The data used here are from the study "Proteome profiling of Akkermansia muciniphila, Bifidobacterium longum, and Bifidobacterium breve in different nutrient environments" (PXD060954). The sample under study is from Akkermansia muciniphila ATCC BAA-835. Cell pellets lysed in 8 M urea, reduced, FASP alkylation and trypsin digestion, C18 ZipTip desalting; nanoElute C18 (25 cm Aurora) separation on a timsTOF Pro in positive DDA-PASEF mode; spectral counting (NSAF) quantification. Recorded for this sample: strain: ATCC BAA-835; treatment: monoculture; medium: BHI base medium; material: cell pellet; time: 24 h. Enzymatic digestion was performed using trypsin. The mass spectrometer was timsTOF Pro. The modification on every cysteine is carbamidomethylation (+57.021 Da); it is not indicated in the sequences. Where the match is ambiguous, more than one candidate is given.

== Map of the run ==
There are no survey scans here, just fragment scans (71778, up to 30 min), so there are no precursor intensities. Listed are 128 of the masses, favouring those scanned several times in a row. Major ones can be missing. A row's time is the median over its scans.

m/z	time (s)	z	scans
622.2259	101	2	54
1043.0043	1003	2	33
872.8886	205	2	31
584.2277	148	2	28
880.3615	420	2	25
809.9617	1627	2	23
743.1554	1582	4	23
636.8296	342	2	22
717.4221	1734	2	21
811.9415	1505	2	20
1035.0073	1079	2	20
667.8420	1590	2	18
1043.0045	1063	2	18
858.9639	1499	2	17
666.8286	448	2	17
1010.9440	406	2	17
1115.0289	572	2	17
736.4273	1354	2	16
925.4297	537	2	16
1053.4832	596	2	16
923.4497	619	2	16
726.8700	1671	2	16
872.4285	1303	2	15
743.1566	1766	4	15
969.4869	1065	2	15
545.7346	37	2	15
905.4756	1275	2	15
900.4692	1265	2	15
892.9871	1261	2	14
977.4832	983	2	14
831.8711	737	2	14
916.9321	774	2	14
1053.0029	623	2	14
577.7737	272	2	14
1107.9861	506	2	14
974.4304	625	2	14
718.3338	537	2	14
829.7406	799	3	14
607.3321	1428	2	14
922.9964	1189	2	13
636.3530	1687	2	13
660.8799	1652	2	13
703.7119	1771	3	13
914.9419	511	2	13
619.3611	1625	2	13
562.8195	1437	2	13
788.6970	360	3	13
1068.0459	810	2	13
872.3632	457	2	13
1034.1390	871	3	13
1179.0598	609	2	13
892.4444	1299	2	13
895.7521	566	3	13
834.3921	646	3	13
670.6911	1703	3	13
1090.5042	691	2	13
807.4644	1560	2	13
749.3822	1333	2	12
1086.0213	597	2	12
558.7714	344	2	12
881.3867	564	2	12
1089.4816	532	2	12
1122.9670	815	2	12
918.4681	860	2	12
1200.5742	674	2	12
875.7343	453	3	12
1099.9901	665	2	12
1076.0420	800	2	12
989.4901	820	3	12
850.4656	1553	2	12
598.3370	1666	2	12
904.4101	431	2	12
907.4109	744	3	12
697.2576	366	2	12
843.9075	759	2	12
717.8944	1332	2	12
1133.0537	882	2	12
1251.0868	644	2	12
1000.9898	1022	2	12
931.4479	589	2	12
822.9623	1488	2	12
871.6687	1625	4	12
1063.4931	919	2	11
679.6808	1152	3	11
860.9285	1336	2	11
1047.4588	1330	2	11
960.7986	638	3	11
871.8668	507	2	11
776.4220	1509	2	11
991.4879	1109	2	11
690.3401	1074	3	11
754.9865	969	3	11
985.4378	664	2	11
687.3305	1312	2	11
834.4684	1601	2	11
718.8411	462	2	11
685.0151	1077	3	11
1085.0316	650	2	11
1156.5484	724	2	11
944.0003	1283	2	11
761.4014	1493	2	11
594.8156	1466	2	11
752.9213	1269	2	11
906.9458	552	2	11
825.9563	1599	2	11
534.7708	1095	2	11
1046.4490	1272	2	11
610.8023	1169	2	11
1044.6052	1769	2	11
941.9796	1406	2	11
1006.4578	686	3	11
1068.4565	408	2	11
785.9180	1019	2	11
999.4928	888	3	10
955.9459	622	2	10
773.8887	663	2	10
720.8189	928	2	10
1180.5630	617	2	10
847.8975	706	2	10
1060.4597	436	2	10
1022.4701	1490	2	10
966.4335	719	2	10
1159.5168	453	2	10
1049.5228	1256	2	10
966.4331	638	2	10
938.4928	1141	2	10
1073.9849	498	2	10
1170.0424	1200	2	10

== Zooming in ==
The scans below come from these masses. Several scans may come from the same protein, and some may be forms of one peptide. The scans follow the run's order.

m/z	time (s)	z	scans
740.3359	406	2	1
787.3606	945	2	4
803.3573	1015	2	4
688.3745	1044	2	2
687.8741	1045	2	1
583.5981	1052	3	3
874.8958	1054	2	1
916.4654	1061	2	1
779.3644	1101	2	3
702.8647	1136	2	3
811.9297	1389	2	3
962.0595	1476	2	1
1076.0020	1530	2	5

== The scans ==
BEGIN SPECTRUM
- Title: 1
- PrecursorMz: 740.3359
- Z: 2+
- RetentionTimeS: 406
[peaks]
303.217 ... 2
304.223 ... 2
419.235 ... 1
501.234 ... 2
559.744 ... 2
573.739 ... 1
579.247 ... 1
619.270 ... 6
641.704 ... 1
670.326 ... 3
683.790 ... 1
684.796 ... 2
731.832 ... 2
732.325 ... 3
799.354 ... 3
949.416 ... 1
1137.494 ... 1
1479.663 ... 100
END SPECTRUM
Assignments: y2 +KR = 303.217; y5 +HDD = 670.326; y6 +E = 799.354; y10^2 = 619.270; y11^2 +E = 683.790; y9-H2O^2 = 559.744; precursor-NH3^2 = 731.832; precursor = 1479.663
Rank 1: LETSSYEHDDKR (prob. 0.90)

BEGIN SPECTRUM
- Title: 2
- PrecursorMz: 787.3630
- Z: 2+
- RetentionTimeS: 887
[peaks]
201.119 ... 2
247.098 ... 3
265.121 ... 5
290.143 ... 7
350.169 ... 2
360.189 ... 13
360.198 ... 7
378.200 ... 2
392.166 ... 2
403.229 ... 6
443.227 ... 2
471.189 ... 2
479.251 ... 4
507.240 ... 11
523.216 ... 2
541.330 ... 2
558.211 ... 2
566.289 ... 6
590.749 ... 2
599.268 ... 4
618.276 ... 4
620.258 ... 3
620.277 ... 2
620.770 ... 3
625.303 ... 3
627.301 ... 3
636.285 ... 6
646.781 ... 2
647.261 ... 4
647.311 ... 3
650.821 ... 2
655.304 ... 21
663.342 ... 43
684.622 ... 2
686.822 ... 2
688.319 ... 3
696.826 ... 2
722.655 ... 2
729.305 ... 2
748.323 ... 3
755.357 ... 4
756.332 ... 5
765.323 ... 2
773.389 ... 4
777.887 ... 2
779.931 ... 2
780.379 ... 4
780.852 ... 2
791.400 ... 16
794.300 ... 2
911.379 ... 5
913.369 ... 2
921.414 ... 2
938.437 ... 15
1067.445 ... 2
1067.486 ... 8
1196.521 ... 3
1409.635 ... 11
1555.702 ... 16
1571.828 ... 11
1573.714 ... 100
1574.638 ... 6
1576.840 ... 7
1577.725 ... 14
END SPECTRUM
Assignments: y2 +DR = 290.143; y3 +L = 403.229; y4 +Y = 566.289; y5 +P = 663.342; y6 +Q = 791.400; y7 +M[+15.9949] = 938.437; y8 +E = 1067.486; y9 +E = 1196.521; y10^2 +L = 655.304; b2 +YT = 265.121; b3 +L = 378.200; b4 +E = 507.240; b5 +E = 636.285; b7 +M[+15.9949]Q = 911.379; y6-H2O = 773.389; y7-NH3 = 921.414; y11-H2O^2 = 696.826; b3-H2O = 360.189; b5-H2O = 618.276; a4 = 479.251; precursor-CH4SO^2 = 755.357; precursor = 1573.714
Rank 1: YTLEEM[+15.9949]QPYLDR (prob. 0.99)

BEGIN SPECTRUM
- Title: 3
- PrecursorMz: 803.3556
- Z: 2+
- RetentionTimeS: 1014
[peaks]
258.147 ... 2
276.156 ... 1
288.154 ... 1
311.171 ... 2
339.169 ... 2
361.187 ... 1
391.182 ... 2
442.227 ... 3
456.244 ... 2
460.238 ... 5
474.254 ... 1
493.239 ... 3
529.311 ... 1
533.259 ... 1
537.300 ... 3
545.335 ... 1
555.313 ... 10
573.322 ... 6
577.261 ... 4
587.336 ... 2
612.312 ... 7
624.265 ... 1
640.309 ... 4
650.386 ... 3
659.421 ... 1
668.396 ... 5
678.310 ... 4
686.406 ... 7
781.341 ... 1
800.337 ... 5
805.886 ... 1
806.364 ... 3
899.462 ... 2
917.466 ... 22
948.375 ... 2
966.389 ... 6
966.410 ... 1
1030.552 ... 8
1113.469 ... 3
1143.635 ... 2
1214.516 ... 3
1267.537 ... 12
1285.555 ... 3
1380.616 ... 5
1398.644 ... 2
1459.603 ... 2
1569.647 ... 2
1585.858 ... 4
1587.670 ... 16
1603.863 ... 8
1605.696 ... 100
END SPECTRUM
Assignments: no assignments
Rank 1: unknown
Part of the spectrum fits: VSTATILPSTVTAGER, 2+, precursor 801.94. Ions: b3 = 288.154; b5 = 460.238; b6 = 573.322; b7 = 686.406; y9 = 917.466; y10 = 1030.552; y11 = 1143.635

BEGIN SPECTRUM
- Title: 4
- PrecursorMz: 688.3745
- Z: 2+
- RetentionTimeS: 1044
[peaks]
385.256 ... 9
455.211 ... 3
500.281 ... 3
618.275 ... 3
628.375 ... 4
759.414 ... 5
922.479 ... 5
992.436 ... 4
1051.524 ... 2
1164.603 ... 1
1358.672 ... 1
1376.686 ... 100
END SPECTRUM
Assignments: no assignments
Rank 1: TDTVVAEQIASLK via the M+1 peak (prob. 0.30)

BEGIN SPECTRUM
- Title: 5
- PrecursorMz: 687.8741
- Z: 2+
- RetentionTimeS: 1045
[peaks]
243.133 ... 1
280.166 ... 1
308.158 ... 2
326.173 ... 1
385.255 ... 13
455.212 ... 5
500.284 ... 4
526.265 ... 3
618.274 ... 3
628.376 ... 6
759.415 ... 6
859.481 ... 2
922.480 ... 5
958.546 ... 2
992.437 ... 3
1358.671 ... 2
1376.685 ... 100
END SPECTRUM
Assignments: y8 = 859.481; y9 +V = 958.546
Rank 1: TDTVVAEQIASLK (prob. 0.60)

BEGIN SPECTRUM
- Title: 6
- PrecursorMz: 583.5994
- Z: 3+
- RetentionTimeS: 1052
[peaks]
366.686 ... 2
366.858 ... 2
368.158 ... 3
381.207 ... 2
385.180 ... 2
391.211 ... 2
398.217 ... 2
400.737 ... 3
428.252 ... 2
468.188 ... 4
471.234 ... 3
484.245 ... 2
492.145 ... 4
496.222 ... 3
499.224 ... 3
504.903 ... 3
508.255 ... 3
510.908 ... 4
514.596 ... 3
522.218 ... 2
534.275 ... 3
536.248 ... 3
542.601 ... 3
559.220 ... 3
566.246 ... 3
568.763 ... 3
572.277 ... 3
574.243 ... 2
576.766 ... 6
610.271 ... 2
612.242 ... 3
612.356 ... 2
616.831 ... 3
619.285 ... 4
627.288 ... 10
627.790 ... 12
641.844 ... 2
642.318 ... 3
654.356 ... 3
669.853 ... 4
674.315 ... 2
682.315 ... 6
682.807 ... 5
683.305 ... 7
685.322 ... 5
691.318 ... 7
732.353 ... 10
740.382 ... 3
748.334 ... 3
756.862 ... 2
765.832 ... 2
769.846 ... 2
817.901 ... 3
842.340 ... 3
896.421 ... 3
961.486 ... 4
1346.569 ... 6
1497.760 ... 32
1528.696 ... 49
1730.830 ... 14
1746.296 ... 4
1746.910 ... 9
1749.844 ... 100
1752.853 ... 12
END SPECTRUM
Assignments: y5 = 732.353; y5^2 = 366.686; y8^2 +EQY = 576.766; y9^2 +T = 627.288; y10^2 +Q = 691.318; y11 +F = 1528.696; b3 +GYF = 368.158; b4 +Q = 496.222; y10-H2O^2 = 682.315; y10-NH3^2 = 682.807; int FLH = 398.217; int TEQY = 522.218; y9^2 iso1 = 627.790; y10-NH3^2 iso1 = 683.305
Rank 1: GYFQTEQYFLHCR (prob. 0.90)

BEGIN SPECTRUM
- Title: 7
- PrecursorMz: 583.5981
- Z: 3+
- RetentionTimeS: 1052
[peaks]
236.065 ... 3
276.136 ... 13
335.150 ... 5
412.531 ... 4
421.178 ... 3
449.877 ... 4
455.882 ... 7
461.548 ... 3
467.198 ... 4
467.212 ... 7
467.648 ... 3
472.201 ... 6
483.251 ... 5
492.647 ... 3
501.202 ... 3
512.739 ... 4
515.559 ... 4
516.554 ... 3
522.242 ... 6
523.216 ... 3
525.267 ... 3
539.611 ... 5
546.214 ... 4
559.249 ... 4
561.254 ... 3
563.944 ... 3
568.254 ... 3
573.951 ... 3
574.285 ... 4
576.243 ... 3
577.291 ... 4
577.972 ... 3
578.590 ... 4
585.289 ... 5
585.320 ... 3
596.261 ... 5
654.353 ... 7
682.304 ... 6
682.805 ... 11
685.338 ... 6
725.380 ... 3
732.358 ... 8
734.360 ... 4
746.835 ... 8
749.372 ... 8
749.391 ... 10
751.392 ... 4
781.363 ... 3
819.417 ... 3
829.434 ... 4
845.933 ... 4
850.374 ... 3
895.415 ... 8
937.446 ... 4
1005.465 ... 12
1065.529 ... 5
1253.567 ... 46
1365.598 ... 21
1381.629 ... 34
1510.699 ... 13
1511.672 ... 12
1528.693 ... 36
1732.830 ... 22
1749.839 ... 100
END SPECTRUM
Assignments: y2 +CR = 335.150; y3 +H = 472.201; y4 +L = 585.289; y5 +F = 732.358; y6 +Y = 895.415; y9 +TEQ = 1253.567; y10 +Q = 1381.629; y11 +F = 1528.693; y8-NH3^2 = 568.254; y10-H2O^2 = 682.304; y10-NH3^2 = 682.805; y11-H2O = 1510.699; y11-NH3 = 1511.672
Rank 1: GYFQTEQYFLHCR (prob. 0.99)

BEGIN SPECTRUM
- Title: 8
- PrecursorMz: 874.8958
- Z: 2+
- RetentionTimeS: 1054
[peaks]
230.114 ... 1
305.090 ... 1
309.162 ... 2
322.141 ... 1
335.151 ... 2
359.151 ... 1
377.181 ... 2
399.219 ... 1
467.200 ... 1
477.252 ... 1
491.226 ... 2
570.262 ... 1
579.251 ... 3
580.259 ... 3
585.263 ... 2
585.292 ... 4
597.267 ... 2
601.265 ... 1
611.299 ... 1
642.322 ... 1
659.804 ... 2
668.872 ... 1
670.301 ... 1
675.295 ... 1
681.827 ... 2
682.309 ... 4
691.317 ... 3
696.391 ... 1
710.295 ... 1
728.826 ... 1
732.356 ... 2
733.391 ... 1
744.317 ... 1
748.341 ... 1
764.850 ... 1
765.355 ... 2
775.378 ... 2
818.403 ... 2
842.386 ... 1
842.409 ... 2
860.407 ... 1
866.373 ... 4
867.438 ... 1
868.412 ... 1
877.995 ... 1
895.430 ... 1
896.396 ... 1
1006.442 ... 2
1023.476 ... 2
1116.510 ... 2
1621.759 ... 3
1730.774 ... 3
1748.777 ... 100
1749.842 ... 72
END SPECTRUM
Same neutral mass as scan 7, in a different charge state and at about the same time. The peaks in common include that scan's y2, y4, y5 and y6.
Assignments: y2 +CR = 335.151; y4 +LH = 585.292; y5 +F = 732.356; y6 +Y = 895.430; y7 +Q = 1023.476; y10^2 +QTE = 691.317; y11^2 +F = 764.850; b5 = 597.267; y7-NH3 = 1006.442; y10-H2O^2 = 682.309; b5-H2O = 579.251; precursor-NH3^2 = 866.373; precursor = 1748.777
Rank 1: GYFQTEQYFLHCR (prob. 0.90)

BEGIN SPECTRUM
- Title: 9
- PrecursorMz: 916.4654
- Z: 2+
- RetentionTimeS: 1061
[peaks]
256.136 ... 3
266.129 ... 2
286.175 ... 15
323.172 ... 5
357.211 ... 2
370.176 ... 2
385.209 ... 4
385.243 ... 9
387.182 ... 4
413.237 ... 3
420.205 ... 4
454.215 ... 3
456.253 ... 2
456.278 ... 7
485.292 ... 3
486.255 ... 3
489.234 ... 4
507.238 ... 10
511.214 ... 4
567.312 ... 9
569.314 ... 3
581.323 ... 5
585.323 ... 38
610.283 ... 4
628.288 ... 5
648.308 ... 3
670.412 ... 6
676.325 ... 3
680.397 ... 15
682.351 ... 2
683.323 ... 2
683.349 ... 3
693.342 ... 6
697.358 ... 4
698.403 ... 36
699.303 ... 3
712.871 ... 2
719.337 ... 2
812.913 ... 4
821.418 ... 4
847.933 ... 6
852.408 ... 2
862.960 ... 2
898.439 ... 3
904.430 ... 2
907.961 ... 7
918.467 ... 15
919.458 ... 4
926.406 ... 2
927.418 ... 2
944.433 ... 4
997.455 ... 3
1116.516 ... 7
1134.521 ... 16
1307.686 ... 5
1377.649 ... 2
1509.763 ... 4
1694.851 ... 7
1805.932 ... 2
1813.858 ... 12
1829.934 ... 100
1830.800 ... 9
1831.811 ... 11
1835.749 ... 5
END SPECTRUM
Assignments: no assignments
Rank 1: no confident match

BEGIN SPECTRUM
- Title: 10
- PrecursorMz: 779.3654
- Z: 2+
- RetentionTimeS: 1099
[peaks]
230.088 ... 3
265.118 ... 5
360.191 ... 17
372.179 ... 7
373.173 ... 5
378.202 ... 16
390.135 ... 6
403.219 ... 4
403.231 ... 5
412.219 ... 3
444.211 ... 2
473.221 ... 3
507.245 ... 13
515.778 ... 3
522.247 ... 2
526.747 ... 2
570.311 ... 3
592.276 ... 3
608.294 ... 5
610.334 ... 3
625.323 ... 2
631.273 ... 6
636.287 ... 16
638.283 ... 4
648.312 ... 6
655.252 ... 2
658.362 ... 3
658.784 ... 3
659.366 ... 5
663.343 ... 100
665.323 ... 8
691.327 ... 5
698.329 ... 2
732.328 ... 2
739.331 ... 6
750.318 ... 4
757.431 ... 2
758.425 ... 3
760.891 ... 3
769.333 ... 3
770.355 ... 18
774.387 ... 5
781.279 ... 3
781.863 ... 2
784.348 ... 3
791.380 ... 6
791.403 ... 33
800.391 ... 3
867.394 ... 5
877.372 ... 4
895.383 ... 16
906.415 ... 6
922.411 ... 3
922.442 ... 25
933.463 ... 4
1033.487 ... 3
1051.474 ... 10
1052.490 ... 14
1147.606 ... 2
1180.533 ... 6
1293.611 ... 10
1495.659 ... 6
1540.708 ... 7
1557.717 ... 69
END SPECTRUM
Compared with scan 2, the neutral mass is about 16.00 Da lighter. Recurring here: scan 2's b2, b3, b4, b5, y3, y5 and y6. Moved by the same mass: scan 2's b7 to 895.383, y7 to 922.442, y8 to 1051.474, y9 to 1180.533.
Assignments: y3 +LDR = 403.231; y5 +PY = 663.343; y6 +Q = 791.403; y7 +M = 922.442; y8 +E = 1051.474; y9 +E = 1180.533; y10 +L = 1293.611; b2 +YT = 265.118; b3 +L = 378.202; b4 +E = 507.245; b5 +E = 636.287; b7 +MQ = 895.383; y6-NH3 = 774.387; y8-H2O = 1033.487; b3-H2O = 360.191; b7-H2O = 877.372; a5 = 608.294; a7 = 867.394; precursor-H2O^2 = 770.355; precursor = 1557.717; int EEM = 390.135; int TLEE = 473.221
Rank 1: YTLEEMQPYLDR (prob. 0.99)

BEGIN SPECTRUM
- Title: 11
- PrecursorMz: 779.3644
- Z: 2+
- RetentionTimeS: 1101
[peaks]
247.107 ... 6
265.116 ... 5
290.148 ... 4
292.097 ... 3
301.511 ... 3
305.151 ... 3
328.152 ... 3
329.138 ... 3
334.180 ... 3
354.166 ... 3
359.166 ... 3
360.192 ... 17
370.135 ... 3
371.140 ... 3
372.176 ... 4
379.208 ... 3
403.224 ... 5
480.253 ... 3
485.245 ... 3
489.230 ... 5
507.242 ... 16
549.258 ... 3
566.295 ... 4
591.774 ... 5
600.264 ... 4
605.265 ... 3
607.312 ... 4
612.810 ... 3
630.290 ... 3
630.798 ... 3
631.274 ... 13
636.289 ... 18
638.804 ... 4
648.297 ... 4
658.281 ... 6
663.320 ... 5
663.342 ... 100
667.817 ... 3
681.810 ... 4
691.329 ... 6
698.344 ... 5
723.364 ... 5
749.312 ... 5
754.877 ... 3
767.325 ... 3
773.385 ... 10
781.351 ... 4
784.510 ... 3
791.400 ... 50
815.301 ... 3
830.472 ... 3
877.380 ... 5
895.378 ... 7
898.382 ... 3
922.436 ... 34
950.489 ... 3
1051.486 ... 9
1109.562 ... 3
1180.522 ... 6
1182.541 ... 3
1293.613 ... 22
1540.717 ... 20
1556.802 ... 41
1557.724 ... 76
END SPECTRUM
Same precursor as scan 10 and at about the same time. Recurring here: that scan's b7, y3, y5, y6, y7, y8, y9 and y10.
Assignments: y2 +DR = 290.148; y3 +L = 403.224; y4 +Y = 566.295; y5 +P = 663.342; y6 +Q = 791.400; y7 +M = 922.436; y8 +E = 1051.486; y9 +E = 1180.522; y10 +L = 1293.613; b2 +YT = 265.116; b4 +LE = 507.242; b5 +E = 636.289; b6 +M = 767.325; b7 +Q = 895.378; y4-NH3 = 549.258; y6-H2O = 773.385; y10-NH3^2 = 638.804; b2-H2O = 247.107; b3-H2O = 360.192; b4-H2O = 489.230; b6-H2O = 749.312; b7-H2O = 877.380; precursor = 1557.724; int LEE-H2O = 354.166; int LEE = 372.176
Rank 1: YTLEEMQPYLDR (prob. 0.99)

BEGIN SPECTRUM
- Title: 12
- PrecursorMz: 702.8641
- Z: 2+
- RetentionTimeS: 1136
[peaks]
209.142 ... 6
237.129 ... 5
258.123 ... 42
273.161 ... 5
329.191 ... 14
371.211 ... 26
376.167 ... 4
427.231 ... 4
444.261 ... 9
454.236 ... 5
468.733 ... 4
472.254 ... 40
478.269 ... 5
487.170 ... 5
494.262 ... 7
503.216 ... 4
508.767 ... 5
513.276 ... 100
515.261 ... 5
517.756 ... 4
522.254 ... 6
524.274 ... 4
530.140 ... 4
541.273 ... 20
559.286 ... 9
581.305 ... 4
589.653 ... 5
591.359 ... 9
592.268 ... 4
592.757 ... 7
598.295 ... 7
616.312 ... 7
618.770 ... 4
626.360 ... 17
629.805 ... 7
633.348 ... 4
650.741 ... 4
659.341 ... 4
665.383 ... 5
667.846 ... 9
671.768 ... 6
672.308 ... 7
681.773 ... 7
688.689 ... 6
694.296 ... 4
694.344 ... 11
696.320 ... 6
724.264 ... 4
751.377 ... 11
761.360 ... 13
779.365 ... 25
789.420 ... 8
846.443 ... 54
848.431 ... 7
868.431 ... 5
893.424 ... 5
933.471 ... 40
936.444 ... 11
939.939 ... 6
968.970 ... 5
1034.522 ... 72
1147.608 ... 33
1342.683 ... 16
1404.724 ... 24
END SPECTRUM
Assignments: y3 +PGR = 329.191; y5 +PS = 513.276; y6 +I = 626.360; y7 +Y = 789.420; y8 +G = 846.443; y9 +S = 933.471; y10 +T = 1034.522; y11 +I = 1147.608; b2 +AW = 258.123; b3 +I = 371.211; b4 +T = 472.254; b5 +S = 559.286; b6 +G = 616.312; b7 +Y = 779.365; b5-H2O = 541.273; b6-H2O = 598.295; b7-H2O = 761.360; a4 = 444.261; a7 = 751.377; precursor = 1404.724
Rank 1: AWITSGYIPSPGR (prob. 0.99)

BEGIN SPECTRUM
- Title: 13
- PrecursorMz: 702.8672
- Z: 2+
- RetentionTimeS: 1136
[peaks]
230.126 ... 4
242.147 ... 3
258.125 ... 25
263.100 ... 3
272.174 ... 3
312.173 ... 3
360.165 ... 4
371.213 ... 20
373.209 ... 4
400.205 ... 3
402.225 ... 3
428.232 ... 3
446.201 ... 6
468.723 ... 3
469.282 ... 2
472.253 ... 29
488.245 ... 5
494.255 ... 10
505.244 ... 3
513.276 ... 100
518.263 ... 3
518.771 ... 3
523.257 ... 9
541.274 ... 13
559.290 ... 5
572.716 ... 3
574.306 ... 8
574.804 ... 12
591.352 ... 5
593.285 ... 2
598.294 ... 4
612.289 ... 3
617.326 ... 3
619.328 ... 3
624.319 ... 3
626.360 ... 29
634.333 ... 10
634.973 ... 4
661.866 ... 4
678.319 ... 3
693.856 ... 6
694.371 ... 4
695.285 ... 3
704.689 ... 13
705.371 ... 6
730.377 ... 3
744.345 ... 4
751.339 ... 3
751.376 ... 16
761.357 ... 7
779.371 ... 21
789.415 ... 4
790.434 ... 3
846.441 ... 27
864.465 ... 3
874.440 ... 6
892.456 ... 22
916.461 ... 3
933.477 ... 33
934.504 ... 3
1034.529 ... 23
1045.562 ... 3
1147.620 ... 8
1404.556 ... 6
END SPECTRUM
The same precursor as scan 12 and at about the same time. The peaks in common include that scan's b7, y5, y6, y7, y8, y9, y10 and y11.
Assignments: y5 = 513.276; y6 +I = 626.360; y7 +Y = 789.415; y8 +G = 846.441; y9 +S = 933.477; y10 +T = 1034.529; y11 +I = 1147.620; y11^2 = 574.306; b2 +AW = 258.125; b3 +I = 371.213; b4 +T = 472.253; b5 +S = 559.290; b7 +GY = 779.371; b8 +I = 892.456; y9-NH3 = 916.461; b5-H2O = 541.274; b6-H2O = 598.294; b7-H2O = 761.357; b8-H2O = 874.440; a2 = 230.126; a7 = 751.376; a8 = 864.465; precursor-H2O^2 = 693.856
Rank 1: AWITSGYIPSPGR (prob. 0.99)

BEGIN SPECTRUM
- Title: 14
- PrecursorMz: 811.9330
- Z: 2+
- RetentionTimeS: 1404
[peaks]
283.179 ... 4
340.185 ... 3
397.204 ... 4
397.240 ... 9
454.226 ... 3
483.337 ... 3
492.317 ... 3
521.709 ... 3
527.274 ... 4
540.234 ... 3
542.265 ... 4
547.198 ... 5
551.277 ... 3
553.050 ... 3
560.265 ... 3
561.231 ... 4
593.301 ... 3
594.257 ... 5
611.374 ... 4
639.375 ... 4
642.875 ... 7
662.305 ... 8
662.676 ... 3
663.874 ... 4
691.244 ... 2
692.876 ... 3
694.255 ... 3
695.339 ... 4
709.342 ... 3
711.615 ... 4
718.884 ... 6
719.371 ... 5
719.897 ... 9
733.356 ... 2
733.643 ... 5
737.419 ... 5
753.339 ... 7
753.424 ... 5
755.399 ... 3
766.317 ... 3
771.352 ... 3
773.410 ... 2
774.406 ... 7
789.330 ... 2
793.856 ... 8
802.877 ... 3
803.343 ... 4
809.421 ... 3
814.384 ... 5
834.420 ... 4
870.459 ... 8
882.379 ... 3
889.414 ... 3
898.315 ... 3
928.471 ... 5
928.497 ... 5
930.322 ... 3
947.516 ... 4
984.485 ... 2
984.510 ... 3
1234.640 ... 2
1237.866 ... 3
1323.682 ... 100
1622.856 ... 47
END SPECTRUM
Assignments: y6 = 773.410; y7 +P = 870.459; y9 +GG = 984.510; y12 +PIE = 1323.682; y13^2 +L = 718.884; b4 = 397.240; b6 +IE = 639.375; b8 +GG = 753.424; b10 +PP = 947.516; b5-H2O = 492.317; a6 = 611.374; precursor = 1622.856; int PIE = 340.185; int PIEG = 397.204; int PIEGG = 454.226
Rank 1: VSLPIEGGPPPWAFR (prob. 0.99)

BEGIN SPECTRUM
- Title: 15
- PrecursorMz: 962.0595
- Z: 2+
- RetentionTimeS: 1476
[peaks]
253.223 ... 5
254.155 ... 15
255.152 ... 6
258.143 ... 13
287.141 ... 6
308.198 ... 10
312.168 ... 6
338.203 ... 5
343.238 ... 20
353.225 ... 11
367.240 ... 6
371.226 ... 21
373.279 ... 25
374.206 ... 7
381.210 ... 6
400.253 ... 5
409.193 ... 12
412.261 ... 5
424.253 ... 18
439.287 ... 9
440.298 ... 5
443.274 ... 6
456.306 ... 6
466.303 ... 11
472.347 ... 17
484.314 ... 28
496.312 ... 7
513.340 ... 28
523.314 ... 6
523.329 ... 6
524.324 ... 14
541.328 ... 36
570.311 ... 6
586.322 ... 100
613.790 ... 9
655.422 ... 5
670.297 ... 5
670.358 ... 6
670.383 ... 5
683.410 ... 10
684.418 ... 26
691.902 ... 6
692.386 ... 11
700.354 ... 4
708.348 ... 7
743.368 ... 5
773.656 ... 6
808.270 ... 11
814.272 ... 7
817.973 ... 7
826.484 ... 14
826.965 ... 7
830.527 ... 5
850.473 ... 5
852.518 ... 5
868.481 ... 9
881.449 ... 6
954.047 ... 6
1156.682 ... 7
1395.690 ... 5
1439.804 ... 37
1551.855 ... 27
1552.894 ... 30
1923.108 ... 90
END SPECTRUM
Assignments: y3 +LLK = 373.279; y4 +V = 472.347; y11 = 1156.682; y13^2 +PE = 691.902; y14 +G = 1439.804; y15 +L = 1552.894; y16^2 +V = 826.484; b4 = 371.226; b5 +L = 484.314; b6 +G = 541.328; b9 +PET = 868.481; y16-NH3^2 = 817.973; b4-H2O = 353.225; b5-H2O = 466.303; b6-H2O = 523.329; b9-H2O = 850.473; a6 = 513.340; precursor = 1923.108; int SAV = 258.143
Rank 1: LSAVLGPETGGINELVLLK (prob. 0.90)

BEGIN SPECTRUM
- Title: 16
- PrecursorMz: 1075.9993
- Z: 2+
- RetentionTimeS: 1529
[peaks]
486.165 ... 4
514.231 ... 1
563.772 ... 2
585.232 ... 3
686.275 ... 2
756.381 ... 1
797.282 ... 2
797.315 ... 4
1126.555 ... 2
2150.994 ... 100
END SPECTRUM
Assignments: no assignments
Rank 1: not identified

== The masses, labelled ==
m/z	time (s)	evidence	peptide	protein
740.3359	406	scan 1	LETSSYEHDDKR	Glycosyl transferase family 11 (B2UQN9)
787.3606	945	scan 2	YTLEEM[+15.9949]QPYLDR	ABC transporter permease (B2UP32)
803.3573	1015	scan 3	unknown	-
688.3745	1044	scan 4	TDTVVAEQIASLK via the M+1 peak (only a guess)	ABC transporter permease (B2UP32), if the peptide is right
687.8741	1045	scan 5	TDTVVAEQIASLK (uncertain)	ABC transporter permease (B2UP32), if the peptide is right
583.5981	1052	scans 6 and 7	GYFQTEQYFLHCR	Glycosyl transferase family 11 (B2UQN9)
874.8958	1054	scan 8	GYFQTEQYFLHCR	Glycosyl transferase family 11 (B2UQN9)
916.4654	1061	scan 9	unknown	-
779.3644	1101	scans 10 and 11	YTLEEMQPYLDR	ABC transporter permease (B2UP32)
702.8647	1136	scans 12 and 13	AWITSGYIPSPGR	ABC transporter permease (B2UP32)
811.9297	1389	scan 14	VSLPIEGGPPPWAFR	Glycosyl transferase family 11 (B2UQN9)
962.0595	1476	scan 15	LSAVLGPETGGINELVLLK	ABC transporter permease (B2UP32)
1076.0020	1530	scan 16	unknown	-

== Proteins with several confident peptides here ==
- Scans 1, 6, 7, 8 and 14: 3 peptides of Glycosyl transferase family 11 (Amuc_0942, B2UQN9). These scans cover residues 29-40, 49-63 and 107-119 of its 290 residues.
- Scans 2, 10, 11, 12, 13 and 15: 3 peptides of ABC transporter permease (Amuc_1992, B2UP32). These scans cover residues 5-17, 53-71 and 162-173 of its 308 residues. Scans 4 and 5 may belong here too.